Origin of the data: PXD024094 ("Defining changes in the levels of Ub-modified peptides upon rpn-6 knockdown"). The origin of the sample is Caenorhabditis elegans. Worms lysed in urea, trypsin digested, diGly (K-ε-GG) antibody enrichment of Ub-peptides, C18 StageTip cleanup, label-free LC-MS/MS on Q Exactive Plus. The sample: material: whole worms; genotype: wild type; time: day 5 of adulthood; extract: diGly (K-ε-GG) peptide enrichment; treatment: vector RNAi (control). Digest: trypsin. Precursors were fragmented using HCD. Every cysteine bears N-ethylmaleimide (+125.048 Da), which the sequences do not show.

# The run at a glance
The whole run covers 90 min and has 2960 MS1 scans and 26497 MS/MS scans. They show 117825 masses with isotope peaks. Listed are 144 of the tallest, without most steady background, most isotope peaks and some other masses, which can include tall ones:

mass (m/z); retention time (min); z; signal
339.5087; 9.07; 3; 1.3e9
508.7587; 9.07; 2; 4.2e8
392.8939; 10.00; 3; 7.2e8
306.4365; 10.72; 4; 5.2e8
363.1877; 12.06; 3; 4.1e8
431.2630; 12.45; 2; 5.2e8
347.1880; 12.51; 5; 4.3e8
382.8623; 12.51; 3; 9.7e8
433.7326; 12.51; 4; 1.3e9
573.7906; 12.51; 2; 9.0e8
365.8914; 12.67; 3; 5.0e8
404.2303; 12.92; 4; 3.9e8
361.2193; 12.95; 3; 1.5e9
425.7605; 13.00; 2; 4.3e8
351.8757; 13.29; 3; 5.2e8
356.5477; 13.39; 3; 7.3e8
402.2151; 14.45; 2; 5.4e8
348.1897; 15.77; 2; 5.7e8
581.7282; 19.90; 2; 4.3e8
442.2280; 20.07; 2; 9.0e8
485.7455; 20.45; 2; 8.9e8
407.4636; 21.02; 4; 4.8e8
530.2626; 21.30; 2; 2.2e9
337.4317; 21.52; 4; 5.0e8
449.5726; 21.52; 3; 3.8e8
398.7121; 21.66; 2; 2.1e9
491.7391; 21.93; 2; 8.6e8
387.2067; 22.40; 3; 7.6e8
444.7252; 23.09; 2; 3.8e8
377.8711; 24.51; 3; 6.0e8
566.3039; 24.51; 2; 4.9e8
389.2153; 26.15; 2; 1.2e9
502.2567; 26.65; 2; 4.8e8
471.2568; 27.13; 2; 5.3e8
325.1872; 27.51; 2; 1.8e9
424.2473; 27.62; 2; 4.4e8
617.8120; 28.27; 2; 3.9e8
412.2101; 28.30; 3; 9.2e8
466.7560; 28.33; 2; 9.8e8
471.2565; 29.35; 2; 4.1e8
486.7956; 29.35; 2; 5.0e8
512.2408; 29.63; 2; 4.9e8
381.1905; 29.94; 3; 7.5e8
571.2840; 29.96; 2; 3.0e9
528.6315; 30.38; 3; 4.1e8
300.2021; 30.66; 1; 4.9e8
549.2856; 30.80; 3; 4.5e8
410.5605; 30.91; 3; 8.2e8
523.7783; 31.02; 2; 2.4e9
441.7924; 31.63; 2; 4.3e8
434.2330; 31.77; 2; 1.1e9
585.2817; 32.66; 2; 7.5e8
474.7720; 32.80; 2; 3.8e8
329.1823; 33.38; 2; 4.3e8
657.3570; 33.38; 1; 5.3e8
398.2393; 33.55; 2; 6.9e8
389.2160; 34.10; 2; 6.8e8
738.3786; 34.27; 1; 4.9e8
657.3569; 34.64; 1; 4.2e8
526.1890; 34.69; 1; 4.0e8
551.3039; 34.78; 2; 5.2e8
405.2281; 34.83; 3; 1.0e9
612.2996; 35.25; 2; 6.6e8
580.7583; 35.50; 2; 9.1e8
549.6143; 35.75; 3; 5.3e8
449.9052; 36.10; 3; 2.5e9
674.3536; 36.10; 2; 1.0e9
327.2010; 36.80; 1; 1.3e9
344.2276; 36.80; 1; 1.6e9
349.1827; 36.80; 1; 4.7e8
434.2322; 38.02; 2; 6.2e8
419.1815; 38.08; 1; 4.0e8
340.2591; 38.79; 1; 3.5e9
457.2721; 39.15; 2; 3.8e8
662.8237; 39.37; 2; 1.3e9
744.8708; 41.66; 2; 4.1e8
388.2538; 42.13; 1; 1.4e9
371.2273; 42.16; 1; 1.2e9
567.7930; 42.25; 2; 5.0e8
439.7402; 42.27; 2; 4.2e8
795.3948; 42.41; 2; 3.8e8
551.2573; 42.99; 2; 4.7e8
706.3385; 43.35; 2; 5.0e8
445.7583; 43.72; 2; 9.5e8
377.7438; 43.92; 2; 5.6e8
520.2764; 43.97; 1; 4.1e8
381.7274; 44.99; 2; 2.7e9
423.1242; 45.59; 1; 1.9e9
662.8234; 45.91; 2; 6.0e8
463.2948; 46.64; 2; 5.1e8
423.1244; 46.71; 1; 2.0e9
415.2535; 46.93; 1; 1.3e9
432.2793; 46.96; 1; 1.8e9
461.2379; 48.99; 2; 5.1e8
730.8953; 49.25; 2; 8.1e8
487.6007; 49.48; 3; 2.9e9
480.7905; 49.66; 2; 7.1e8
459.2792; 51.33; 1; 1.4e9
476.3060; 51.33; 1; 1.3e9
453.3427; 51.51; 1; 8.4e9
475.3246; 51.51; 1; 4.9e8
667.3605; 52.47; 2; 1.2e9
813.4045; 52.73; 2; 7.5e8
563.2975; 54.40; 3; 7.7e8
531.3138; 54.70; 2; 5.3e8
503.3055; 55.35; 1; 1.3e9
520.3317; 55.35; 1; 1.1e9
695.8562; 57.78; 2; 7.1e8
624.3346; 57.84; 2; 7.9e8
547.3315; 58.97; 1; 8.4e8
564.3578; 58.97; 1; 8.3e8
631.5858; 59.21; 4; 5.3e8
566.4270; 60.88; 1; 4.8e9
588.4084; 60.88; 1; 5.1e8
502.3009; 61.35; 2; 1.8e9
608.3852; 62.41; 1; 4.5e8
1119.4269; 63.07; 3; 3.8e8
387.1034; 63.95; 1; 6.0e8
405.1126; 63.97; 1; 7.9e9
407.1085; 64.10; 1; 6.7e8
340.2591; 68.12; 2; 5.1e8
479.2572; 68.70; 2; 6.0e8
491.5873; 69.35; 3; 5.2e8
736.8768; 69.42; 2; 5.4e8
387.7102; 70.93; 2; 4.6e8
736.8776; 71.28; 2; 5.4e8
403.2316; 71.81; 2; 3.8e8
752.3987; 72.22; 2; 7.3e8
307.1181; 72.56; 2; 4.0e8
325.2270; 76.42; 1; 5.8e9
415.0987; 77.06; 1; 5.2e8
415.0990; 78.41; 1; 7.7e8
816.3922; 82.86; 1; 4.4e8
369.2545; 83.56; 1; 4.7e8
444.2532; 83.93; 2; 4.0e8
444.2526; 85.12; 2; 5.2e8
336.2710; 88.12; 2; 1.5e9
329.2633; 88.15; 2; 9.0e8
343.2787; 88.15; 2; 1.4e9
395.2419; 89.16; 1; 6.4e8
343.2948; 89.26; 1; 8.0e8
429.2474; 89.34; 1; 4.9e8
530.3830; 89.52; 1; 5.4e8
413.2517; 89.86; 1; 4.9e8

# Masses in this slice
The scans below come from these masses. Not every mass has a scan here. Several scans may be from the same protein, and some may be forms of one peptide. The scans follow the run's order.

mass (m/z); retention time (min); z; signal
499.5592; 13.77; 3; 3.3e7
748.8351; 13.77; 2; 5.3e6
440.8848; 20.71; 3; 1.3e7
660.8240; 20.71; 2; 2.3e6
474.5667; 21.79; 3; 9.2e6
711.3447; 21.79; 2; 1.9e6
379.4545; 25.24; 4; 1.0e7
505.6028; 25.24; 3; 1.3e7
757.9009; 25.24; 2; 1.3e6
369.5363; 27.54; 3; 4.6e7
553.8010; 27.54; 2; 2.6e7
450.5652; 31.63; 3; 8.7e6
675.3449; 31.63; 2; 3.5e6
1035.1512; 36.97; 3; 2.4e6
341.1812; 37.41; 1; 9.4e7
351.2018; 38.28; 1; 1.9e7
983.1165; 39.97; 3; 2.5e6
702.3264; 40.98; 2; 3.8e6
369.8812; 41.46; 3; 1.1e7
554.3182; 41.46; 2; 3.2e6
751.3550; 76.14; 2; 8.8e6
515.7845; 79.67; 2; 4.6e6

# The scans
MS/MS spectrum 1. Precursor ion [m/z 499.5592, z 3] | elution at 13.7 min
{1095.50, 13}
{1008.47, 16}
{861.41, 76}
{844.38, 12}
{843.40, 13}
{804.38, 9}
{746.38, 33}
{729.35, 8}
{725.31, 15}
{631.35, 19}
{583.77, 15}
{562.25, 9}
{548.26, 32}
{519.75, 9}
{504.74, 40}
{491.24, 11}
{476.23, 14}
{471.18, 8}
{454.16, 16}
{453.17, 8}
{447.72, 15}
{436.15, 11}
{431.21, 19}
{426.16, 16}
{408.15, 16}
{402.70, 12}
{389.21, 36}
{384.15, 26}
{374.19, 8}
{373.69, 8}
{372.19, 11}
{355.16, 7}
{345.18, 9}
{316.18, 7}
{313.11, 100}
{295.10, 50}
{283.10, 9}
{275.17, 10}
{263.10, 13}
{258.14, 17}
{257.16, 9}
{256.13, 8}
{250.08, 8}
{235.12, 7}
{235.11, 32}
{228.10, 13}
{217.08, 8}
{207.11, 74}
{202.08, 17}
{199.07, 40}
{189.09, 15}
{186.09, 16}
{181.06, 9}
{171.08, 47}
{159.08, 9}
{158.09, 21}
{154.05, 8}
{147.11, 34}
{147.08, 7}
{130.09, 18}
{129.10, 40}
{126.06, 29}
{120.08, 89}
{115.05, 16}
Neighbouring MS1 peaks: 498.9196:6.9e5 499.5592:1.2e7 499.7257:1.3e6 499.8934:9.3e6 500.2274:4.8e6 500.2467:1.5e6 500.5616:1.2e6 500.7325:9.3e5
Interpreted peaks: 147.11 (y1), 275.17 (y2), 389.21 (y3), 631.35 (y4), 316.18 (y4(2+)), 746.38 (y5), 373.69 (y5(2+)), 861.41 (y6), 431.21 (y6(2+)), 1008.47 (y7), 504.74 (y7(2+)), 1095.50 (y8), 548.26 (y8(2+)), 583.77 (y9(2+)), 217.08 (b2), 129.10 (y1-18), 130.09 (y1-17), 257.16 (y2-18), 258.14 (y2-17), 372.19 (y3-17), 729.35 (y5-17), 843.40 (y6-18), 844.38 (y6-17), 199.07 (b2-18), 313.11 (b3-18), 384.15 (b4-18), 471.18 (b5-18), 189.09 (a2), 158.09 (int(NA-28)), 159.08 (int(AS)), 186.09 (int(NA)), 202.08 (int(SN)), 207.11 (int(SF-28)), 235.11 (int(SF)), 263.10 (int(FD)), 120.08 (imm(F))
Candidates:
1) ESNASFDDK[GG]NQK, 99%

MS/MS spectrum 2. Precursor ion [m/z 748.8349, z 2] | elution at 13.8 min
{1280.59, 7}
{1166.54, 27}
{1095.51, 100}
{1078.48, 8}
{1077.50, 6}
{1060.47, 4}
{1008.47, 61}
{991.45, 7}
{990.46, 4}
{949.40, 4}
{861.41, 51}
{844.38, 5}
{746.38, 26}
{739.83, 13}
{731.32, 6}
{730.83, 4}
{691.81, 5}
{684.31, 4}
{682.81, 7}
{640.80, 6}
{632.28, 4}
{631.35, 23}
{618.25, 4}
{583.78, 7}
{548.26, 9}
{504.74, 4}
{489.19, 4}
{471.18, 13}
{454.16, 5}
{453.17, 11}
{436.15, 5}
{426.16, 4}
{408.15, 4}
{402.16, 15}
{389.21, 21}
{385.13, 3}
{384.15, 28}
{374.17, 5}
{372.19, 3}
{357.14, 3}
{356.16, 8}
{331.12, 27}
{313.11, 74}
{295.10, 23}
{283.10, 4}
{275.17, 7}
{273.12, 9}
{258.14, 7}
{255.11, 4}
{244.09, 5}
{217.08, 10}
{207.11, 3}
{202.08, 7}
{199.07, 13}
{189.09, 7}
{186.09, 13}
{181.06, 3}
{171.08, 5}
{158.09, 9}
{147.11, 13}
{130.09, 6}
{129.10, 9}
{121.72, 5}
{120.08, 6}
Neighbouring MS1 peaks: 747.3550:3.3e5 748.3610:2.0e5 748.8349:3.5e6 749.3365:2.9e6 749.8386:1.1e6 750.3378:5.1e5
Same neutral mass as scan 1, at another charge and at about the same time. Shared peaks include that scan's y4, y5, y6, y7, y7(2+), y8, y8(2+) and y9(2+).
Interpreted peaks: 147.11 (y1), 275.17 (y2), 389.21 (y3), 631.35 (y4), 746.38 (y5), 861.41 (y6), 1008.47 (y7), 504.74 (y7(2+)), 1095.51 (y8), 548.26 (y8(2+)), 1166.54 (y9), 583.78 (y9(2+)), 1280.59 (y10), 640.80 (y10(2+)), 684.31 (y11(2+)), 217.08 (b2), 331.12 (b3), 402.16 (b4), 489.19 (b5), 129.10 (y1-18), 130.09 (y1-17), 258.14 (y2-17), 372.19 (y3-17), 844.38 (y6-17), 990.46 (y7-18), 991.45 (y7-17), 1077.50 (y8-18), 1078.48 (y8-17), 632.28 (y10-17(2+)), 199.07 (b2-18), 313.11 (b3-18), 384.15 (b4-18), 385.13 (b4-17), 471.18 (b5-18), 618.25 (b6-18), 189.09 (a2), 374.17 (a4), 739.83 (p-18(2+)), 158.09 (int(NA-28)), 186.09 (int(NA)), 202.08 (int(SN)), 255.11 (int(SNA-18)), 273.12 (int(SNA)), 120.08 (imm(F))
Candidates:
1) ESNASFDDK[GG]NQK, 99%

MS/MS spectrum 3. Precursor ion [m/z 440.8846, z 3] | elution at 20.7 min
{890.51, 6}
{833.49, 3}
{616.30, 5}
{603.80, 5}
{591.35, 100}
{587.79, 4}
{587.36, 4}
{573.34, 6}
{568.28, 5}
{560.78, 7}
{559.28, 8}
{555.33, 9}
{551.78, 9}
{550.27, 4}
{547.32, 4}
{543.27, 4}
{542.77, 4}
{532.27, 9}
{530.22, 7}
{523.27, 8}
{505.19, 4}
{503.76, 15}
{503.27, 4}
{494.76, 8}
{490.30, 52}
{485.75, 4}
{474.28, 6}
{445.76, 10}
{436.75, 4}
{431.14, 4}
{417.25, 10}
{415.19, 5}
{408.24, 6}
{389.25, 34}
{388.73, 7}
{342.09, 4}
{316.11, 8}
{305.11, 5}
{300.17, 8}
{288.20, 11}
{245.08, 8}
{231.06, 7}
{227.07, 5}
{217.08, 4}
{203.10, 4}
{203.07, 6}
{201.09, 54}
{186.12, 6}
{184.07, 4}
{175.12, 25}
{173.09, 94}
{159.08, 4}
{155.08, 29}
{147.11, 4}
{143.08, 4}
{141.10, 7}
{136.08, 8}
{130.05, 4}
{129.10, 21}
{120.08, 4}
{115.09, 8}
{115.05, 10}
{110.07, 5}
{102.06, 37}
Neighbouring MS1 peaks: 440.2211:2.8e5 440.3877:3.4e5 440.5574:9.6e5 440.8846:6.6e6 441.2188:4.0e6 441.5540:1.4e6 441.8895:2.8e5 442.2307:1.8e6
Interpreted peaks: 175.12 (y1), 288.20 (y2), 389.25 (y3), 490.30 (y4), 591.35 (y5), 833.49 (y6), 417.25 (y6(2+)), 890.51 (y7), 445.76 (y7(2+)), 503.27 (y8(2+)), 560.78 (y9(2+)), 201.09 (b2), 316.11 (b3), 431.14 (b4), 186.12 (y3-18(2+)), 573.34 (y5-18), 408.24 (y6-18(2+)), 436.75 (y7-18(2+)), 494.76 (y8-17(2+)), 551.78 (y9-18(2+)), 616.30 (y10-18(2+)), 173.09 (a2), 203.07 (int(DD-28)), 203.10 (int(TT)), 217.08 (int(ED-28)), 227.07 (int(ED-18)), 231.06 (int(DD)), 245.08 (int(ED)), 300.17 (int(GK[GG])), 415.19 (int(DGK[GG])), 530.22 (int(DDGK[GG])), 102.06 (imm(E))
Candidates:
1) AEDDGK[GG]TTTIR, 99%

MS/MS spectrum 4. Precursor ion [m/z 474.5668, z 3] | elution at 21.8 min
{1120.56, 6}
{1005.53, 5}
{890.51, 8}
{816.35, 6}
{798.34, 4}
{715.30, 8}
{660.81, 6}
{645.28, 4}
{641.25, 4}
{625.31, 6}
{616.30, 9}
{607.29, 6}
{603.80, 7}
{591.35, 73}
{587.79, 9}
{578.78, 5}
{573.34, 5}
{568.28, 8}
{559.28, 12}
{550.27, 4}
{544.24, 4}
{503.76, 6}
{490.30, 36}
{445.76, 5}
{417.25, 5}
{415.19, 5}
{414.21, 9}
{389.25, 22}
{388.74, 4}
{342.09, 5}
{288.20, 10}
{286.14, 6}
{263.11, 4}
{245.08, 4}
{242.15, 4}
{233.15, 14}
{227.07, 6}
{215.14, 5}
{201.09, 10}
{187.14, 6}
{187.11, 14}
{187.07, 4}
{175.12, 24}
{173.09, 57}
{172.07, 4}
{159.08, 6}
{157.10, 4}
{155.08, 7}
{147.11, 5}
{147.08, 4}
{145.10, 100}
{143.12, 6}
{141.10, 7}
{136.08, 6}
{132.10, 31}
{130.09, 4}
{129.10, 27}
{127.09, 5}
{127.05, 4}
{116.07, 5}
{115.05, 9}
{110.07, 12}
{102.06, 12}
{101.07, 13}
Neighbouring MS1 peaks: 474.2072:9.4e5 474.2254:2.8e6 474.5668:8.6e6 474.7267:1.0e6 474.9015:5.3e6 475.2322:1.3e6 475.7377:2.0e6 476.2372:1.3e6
Compared with scan 3, this peptide measures about 101.05 Da heavier. The peaks in common include scan 3's y1, y2, y3, y4, y5, y6(2+), y7 and y7(2+).
Interpreted peaks: 175.12 (y1), 288.20 (y2), 389.25 (y3), 490.30 (y4), 591.35 (y5), 417.25 (y6(2+)), 890.51 (y7), 445.76 (y7(2+)), 1005.53 (y8), 1120.56 (y9), 625.31 (y10(2+)), 173.09 (b2), 573.34 (y5-18), 616.30 (y10-18(2+)), 155.08 (b2-18), 145.10 (a2), 187.14 (int(TI-28)), 201.09 (int(AE)), 215.14 (int(TI)), 227.07 (int(ED-18)), 245.08 (int(ED)), 415.19 (int(DGK[GG])), 102.06 (imm(E))
Candidates:
1) TAEDDGK[GG]TTTIR, 99%

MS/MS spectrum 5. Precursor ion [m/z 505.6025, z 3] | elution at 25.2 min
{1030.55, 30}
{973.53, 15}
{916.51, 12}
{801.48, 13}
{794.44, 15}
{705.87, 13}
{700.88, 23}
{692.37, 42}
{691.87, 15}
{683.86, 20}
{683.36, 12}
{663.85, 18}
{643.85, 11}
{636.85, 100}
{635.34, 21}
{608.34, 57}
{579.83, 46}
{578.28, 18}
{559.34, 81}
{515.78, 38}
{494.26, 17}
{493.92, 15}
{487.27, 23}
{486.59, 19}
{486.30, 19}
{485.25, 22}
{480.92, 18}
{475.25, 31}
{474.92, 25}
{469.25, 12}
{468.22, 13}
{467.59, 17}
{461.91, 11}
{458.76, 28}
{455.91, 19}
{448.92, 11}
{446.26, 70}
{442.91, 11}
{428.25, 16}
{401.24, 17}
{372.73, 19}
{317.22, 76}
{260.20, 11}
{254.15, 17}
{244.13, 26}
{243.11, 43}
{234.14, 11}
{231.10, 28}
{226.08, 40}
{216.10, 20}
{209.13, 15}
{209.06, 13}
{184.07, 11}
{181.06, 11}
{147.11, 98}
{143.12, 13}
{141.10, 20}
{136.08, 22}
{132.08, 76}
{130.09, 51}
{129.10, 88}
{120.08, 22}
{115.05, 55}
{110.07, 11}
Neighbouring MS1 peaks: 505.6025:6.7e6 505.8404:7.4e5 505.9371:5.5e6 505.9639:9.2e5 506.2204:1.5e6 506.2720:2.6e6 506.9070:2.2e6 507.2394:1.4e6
Interpreted peaks: 147.11 (y1), 260.20 (y2), 317.22 (y3), 446.26 (y4), 559.34 (y5), 801.48 (y6), 401.24 (y6(2+)), 916.51 (y7), 458.76 (y7(2+)), 973.53 (y8), 487.27 (y8(2+)), 1030.55 (y9), 515.78 (y9(2+)), 636.85 (y10(2+)), 700.88 (y11(2+)), 467.59 (y11(3+)), 243.11 (b2), 485.25 (b3), 129.10 (y1-18), 130.09 (y1-17), 428.25 (y4-18), 691.87 (y11-18(2+)), 692.37 (y11-17(2+)), 226.08 (b2-17), 468.22 (b3-17), 115.05 (int(GG))
Candidates:
1) NQK[GG]GGDK[GG]LEGIK, 90%

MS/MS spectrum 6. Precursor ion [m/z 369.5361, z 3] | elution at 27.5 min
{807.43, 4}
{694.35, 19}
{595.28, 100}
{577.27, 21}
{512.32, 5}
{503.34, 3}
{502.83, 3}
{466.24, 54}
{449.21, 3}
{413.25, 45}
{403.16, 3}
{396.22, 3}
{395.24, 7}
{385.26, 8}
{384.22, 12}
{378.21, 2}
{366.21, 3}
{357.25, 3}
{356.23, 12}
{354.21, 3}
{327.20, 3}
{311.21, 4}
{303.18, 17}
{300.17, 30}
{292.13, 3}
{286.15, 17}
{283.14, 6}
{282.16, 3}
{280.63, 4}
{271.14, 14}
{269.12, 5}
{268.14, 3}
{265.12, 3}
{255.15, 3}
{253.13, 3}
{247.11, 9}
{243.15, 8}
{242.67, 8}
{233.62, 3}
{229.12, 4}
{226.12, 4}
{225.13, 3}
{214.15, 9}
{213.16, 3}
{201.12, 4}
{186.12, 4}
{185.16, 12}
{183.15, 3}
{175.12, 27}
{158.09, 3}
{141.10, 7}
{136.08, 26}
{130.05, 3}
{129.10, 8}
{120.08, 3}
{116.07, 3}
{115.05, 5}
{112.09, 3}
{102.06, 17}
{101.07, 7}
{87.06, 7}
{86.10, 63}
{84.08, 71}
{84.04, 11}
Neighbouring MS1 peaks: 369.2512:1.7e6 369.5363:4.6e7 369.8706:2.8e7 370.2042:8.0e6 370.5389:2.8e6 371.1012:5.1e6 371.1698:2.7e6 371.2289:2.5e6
Interpreted peaks: 175.12 (y1), 303.18 (y2), 466.24 (y3), 233.62 (y3(2+)), 595.28 (y4), 694.35 (y5), 807.43 (y6), 300.17 (b2), 413.25 (b3), 512.32 (b4), 158.09 (y1-17), 286.15 (y2-17), 449.21 (y3-17), 577.27 (y4-18), 282.16 (b2-18), 283.14 (b2-17), 395.24 (b3-18), 396.22 (b3-17), 385.26 (a3), 185.16 (int(LV-28)), 201.12 (int(VE-28)), 213.16 (int(LV)), 229.12 (int(VE)), 292.13 (int(YQ)), 356.23 (int(K[GG]L)), 84.04 (imm(E-18)), 86.10 (imm(L/I)), 101.07 (imm(Q)), 102.06 (imm(E)), 112.09 (imm(R-17)), 136.08 (imm(Y))
Candidates:
1) GK[GG]LVEYQR, 99%

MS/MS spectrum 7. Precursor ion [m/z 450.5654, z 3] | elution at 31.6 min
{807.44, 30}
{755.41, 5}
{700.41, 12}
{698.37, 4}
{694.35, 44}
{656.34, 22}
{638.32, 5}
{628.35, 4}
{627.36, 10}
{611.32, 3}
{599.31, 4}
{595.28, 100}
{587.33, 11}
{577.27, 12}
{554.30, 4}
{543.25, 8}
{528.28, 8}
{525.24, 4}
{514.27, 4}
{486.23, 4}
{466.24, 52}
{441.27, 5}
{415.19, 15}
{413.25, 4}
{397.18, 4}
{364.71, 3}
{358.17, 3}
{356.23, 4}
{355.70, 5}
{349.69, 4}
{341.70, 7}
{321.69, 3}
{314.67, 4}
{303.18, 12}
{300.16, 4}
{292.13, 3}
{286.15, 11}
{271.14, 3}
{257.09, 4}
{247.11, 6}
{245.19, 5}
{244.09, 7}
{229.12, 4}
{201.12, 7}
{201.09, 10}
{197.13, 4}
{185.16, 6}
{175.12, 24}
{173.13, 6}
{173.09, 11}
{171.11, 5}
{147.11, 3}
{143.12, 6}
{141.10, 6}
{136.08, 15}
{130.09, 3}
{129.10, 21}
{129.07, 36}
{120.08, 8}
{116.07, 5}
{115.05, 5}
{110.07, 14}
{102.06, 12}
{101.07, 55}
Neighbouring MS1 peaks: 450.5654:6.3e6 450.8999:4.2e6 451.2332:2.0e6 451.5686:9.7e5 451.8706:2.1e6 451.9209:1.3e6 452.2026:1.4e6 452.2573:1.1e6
Against scan 6, this peptide measures about 243.09 Da heavier. Shared peaks include scan 6's y1, y2, y3, y4, y5 and y6. Moved by the same mass: scan 6's b2 to 543.25 (b5 here), b3 to 656.34 (b6 here), b4 to 755.41 (b7 here).
Interpreted peaks: 175.12 (y1), 303.18 (y2), 466.24 (y3), 595.28 (y4), 694.35 (y5), 807.44 (y6), 611.32 (y9(2+)), 129.07 (b2), 244.09 (b3), 543.25 (b5), 656.34 (b6), 755.41 (b7), 286.15 (y2-17), 577.27 (y4-18), 525.24 (b5-18), 638.32 (b6-18), 101.07 (a2), 628.35 (a6), 201.12 (int(VE-28)), 229.12 (int(VE)), 292.13 (int(YQ)), 356.23 (int(K[GG]L)), 413.25 (int(GK[GG]L)), 415.19 (int(DGK[GG])), 486.23 (int(ADGK[GG])), 528.28 (int(DGK[GG]L)), 102.06 (imm(E)), 136.08 (imm(Y))
Candidates:
1) GADGK[GG]LVEYQR, 99%

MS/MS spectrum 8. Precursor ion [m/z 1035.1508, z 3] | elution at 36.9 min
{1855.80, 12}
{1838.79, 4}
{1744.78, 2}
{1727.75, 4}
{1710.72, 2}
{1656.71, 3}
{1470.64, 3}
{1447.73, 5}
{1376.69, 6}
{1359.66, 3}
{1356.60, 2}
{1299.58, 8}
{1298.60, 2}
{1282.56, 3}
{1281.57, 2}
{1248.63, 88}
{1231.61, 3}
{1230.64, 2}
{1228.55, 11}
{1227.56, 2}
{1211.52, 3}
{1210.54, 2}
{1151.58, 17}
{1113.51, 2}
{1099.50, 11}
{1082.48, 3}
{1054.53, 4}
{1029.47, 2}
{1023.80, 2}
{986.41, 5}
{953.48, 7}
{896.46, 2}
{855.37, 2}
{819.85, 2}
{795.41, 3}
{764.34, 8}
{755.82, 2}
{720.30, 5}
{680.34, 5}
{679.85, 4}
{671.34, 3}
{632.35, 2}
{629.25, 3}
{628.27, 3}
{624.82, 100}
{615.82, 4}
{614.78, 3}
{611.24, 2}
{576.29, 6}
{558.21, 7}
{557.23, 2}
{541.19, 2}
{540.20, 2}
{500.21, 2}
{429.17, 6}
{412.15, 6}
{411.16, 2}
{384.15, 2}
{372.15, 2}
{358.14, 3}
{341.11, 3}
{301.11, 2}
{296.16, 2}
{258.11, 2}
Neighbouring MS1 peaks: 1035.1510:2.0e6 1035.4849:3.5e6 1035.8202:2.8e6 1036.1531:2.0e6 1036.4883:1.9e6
Interpreted peaks: 632.35 (y4), 795.41 (y5), 896.46 (y6), 953.48 (y7), 1054.53 (y8), 1151.58 (y9), 576.29 (y9(2+)), 1248.63 (y10), 624.82 (y10(2+)), 1376.69 (y11), 1447.73 (y12), 429.17 (b4), 558.21 (b5), 629.25 (b6), 986.41 (b9), 1099.50 (b10), 1228.55 (b11), 614.78 (b11(2+)), 1299.58 (b12), 1356.60 (b13), 1470.64 (b14), 764.34 (b15(2+)), 1656.71 (b16), 1727.75 (b17), 1855.80 (b18), 1231.61 (y10-17), 615.82 (y10-18(2+)), 1359.66 (y11-17), 679.85 (y11-18(2+)), 680.34 (y11-17(2+)), 411.16 (b4-18), 412.15 (b4-17), 540.20 (b5-18), 541.19 (b5-17), 611.24 (b6-18), 1082.48 (b10-17), 1210.54 (b11-18), 1211.52 (b11-17), 1281.57 (b12-18), 1282.56 (b12-17), 755.82 (b15-17(2+)), 819.85 (b16-18(2+)), 1710.72 (b17-17), 855.37 (b17-18(2+)), 1838.79 (b18-17), 1029.47 (p-17(3+)), 258.11 (int(EAG)), 296.16 (int(PPT)), 301.11 (int(NGE)), 358.14 (int(NNE)), 372.15 (int(EAGN))
Candidates:
1) [Acetyl]-SANNEANKDLEAGNGEAQPPTGTYNTK[GG]R, 99%

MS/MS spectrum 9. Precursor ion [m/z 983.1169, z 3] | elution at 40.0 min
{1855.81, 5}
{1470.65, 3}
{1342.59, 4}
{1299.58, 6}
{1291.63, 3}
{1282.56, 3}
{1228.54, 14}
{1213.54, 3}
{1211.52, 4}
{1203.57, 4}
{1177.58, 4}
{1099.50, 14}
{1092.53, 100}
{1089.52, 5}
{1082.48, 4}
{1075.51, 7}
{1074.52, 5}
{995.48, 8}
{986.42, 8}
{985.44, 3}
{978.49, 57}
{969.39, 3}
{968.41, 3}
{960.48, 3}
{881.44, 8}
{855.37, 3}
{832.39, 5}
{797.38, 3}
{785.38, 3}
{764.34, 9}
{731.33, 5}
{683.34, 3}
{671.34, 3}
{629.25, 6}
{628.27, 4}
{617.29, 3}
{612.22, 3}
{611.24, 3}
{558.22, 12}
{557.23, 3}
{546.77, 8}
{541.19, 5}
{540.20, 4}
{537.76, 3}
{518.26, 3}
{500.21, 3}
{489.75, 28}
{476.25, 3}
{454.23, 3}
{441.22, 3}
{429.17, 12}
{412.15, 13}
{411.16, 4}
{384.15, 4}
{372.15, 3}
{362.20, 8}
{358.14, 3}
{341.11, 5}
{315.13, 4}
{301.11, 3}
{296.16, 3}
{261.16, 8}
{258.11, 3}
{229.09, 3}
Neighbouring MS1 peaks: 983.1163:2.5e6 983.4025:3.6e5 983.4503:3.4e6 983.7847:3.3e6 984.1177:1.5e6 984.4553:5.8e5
Compared with scan 8, the neutral mass is about 156.10 Da lighter. Recurring here: that scan's b6, b9, b10, b11, b12, b14, b15(2+) and b18. Shifted by that mass, divided by the ion's charge: scan 8's y4 to 476.25 (y3 here), y7 to 797.38 (y6 here), y9 to 995.48 (y8 here), y10 to 1092.53 (y9 here), y10(2+) to 546.77 (y9(2+) here).
Interpreted peaks: 261.16 (y1), 362.20 (y2), 476.25 (y3), 797.38 (y6), 995.48 (y8), 1092.53 (y9), 546.77 (y9(2+)), 1291.63 (y11), 315.13 (b3), 429.17 (b4), 558.22 (b5), 629.25 (b6), 986.42 (b9), 1099.50 (b10), 1228.54 (b11), 1299.58 (b12), 1470.65 (b14), 764.34 (b15(2+)), 1855.81 (b18), 1074.52 (y9-18), 1075.51 (y9-17), 537.76 (y9-18(2+)), 1203.57 (y10-17), 411.16 (b4-18), 412.15 (b4-17), 540.20 (b5-18), 541.19 (b5-17), 611.24 (b6-18), 612.22 (b6-17), 968.41 (b9-18), 969.39 (b9-17), 1082.48 (b10-17), 1211.52 (b11-17), 1282.56 (b12-17), 855.37 (b17-18(2+)), 229.09 (int(NN)), 258.11 (int(EAG)), 296.16 (int(PPT)), 301.11 (int(NGE)), 358.14 (int(NNE)), 372.15 (int(EAGN)), 454.23 (int(PPTGT)), 617.29 (int(PPTGTY))
Candidates:
1) [Acetyl]-SANNEANKDLEAGNGEAQPPTGTYNTK[GG], 99%

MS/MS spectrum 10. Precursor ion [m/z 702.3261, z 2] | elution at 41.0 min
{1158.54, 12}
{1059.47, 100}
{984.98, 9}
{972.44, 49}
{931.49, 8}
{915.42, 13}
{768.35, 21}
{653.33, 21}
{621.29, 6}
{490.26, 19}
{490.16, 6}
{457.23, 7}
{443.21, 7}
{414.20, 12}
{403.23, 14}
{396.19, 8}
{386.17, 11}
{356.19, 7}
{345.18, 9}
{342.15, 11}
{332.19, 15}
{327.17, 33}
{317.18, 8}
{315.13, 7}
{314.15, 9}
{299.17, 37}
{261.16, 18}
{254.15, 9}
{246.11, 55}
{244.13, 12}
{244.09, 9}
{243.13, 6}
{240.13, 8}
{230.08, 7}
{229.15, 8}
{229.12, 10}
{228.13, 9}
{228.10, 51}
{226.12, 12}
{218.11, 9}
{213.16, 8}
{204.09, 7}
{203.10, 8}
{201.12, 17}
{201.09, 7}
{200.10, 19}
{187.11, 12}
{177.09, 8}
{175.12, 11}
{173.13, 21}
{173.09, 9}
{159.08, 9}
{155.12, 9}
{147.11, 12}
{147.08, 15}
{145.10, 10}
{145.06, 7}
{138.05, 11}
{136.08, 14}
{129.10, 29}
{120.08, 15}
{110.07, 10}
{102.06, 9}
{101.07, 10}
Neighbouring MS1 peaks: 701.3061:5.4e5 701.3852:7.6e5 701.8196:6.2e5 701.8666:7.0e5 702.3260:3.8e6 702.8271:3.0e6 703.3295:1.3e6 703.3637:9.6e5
Interpreted peaks: 147.11 (y1), 261.16 (y2), 332.19 (y3), 403.23 (y4), 490.26 (y5), 653.33 (y6), 768.35 (y7), 915.42 (y8), 972.44 (y9), 1059.47 (y10), 1158.54 (y11), 145.06 (b2), 246.11 (b3), 345.18 (b4), 129.10 (y1-18), 244.13 (y2-17), 621.29 (y12-18(2+)), 228.10 (b3-18), 327.17 (b4-18), 414.20 (b5-18), 218.11 (a3), 317.18 (a4), 159.08 (int(GT)), 173.13 (int(TV-28)), 187.11 (int(VS)), 201.12 (int(TV)), 120.08 (imm(F)), 136.08 (imm(Y))
Candidates:
1) SGTVSGFDYSAANK, 99%

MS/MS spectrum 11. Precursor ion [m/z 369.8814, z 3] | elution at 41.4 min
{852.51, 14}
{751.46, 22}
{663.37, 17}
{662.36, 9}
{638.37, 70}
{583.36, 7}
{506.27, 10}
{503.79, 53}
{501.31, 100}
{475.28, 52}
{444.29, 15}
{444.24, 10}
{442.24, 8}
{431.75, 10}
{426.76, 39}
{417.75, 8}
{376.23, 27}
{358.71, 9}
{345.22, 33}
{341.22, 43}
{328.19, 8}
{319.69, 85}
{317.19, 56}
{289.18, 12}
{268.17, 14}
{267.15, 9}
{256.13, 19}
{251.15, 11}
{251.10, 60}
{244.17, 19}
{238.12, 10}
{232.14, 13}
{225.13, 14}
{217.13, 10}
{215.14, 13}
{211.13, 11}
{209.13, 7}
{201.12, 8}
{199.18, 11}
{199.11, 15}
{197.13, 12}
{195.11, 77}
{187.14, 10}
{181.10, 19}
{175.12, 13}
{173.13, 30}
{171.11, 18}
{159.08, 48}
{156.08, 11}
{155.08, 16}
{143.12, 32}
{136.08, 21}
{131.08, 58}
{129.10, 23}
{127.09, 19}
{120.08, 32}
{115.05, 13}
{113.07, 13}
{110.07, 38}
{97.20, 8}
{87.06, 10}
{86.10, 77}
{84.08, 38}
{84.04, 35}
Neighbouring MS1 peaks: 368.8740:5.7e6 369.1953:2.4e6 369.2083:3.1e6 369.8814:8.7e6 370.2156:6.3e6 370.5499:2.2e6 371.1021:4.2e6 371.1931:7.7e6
Interpreted peaks: 175.12 (y1), 232.14 (y2), 345.22 (y3), 444.29 (y4), 501.31 (y5), 638.37 (y6), 319.69 (y6(2+)), 751.46 (y7), 376.23 (y7(2+)), 852.51 (y8), 426.76 (y8(2+)), 475.28 (y9(2+)), 317.19 (y9(3+)), 503.79 (y10(2+)), 159.08 (b2), 256.13 (b3), 328.19 (y3-17), 417.75 (y8-18(2+)), 238.12 (b3-18), 131.08 (a2), 127.09 (int(GP-28)), 143.12 (int(IG-28)), 155.08 (int(GP)), 171.11 (int(IG)), 181.10 (int(PT-18)), 187.14 (int(TL-28)), 197.13 (int(TL-18)), 199.11 (int(PT)), 215.14 (int(TL)), 251.15 (int(LH)), 506.27 (int(PTLHG)), 86.10 (imm(L/I)), 110.07 (imm(H))
Candidates:
1) TGPTLHGVIGR, 99%

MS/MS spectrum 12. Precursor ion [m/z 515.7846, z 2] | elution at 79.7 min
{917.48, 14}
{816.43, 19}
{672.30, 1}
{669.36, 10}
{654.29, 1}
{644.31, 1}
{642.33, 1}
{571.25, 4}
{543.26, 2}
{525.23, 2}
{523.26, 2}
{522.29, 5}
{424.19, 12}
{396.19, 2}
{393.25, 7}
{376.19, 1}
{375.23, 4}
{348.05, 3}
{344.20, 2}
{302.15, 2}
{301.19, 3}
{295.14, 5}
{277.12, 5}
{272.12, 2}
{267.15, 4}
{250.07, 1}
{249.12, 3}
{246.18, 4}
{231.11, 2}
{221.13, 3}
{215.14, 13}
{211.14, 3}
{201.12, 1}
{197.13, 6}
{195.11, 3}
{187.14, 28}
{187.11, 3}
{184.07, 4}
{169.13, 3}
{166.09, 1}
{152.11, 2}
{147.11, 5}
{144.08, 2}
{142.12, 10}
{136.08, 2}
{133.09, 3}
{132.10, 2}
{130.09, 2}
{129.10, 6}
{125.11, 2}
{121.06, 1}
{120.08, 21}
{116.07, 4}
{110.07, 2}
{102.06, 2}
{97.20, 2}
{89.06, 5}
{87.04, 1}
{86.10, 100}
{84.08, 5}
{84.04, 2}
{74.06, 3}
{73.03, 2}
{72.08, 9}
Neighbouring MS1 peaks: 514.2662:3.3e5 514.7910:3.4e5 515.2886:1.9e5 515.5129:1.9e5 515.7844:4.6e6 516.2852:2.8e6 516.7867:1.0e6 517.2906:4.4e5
Interpreted peaks: 147.11 (y1), 246.18 (y2), 393.25 (y3), 522.29 (y4), 669.36 (y5), 816.43 (y6), 917.48 (y7), 215.14 (b2), 129.10 (y1-18), 130.09 (y1-17), 197.13 (b2-18), 344.20 (b3-18), 187.14 (a2), 221.13 (int(TF-28)), 231.11 (int(TF-18)), 249.12 (int(TF)), 267.15 (int(FF-28)), 277.12 (int(FE)), 295.14 (int(FF)), 376.19 (int(EFV)), 396.19 (int(TFF)), 424.19 (int(FFE)), 523.26 (int(FEFV)), 525.23 (int(TFFE)), 571.25 (int(FFEF)), 72.08 (imm(V)), 74.06 (imm(T)), 84.04 (imm(E-18)), 84.08 (imm(K-17)), 86.10 (imm(L/I)), 102.06 (imm(E)), 120.08 (imm(F))
Candidates:
1) ITFFEFVK, 99%

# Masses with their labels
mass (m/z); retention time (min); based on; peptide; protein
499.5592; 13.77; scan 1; ESNASFDDK[GG]NQK; brap-2
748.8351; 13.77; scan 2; ESNASFDDK[GG]NQK; brap-2
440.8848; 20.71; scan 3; AEDDGK[GG]TTTIR; pud-1.2
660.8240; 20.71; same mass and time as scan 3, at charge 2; AEDDGK[GG]TTTIR; pud-1.2
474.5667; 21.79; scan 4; TAEDDGK[GG]TTTIR; pud-1.2
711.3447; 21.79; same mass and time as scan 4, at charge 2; TAEDDGK[GG]TTTIR; pud-1.2
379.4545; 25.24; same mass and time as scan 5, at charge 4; NQK[GG]GGDK[GG]LEGIK; brap-2
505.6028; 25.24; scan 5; NQK[GG]GGDK[GG]LEGIK; brap-2
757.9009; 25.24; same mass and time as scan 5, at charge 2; NQK[GG]GGDK[GG]LEGIK; brap-2
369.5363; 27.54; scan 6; GK[GG]LVEYQR; brap-2
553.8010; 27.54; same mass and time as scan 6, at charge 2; GK[GG]LVEYQR; brap-2
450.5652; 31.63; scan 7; GADGK[GG]LVEYQR; brap-2
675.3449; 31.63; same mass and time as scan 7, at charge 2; GADGK[GG]LVEYQR; brap-2
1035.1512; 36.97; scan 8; [Acetyl]-SANNEANKDLEAGNGEAQPPTGTYNTK[GG]R; Synaptobrevin-like protein (Q7KIS0)
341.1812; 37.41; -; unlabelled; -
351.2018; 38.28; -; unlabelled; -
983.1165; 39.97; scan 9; [Acetyl]-SANNEANKDLEAGNGEAQPPTGTYNTK[GG]; Synaptobrevin-like protein (Q7KIS0)
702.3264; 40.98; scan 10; SGTVSGFDYSAANK; cyc-2.1
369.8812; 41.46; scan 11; TGPTLHGVIGR; cyc-2.1
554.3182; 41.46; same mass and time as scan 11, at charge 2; TGPTLHGVIGR; cyc-2.1
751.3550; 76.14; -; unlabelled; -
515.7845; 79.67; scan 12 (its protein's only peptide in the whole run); ITFFEFVK; EF-hand domain-containing protein (Q20358) (rests on one peptide)

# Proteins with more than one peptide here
- Scans 1, 2, 5, 6 and 7: 4 peptides of BRCA1-associated protein homolog 2 (brap-2, Q95QN6). These scans cover residues 374-405 of its 590 residues.
- Scans 3 and 4: 2 peptides of Up-regulated in Daf-2 domain-containing protein (pud-1.2, G5EET8). These scans cover residues 118-129 of its 151 residues.
- Scans 8 and 9: 2 peptides of Synaptobrevin-like protein (Q7KIS0). These scans cover residues 6-33 of its 118 residues.
- Scans 10 and 11: 2 peptides of Cytochrome c 2.1 (cyc-2.1, P19974). These scans cover residues 33-43 and 45-58 of its 111 residues.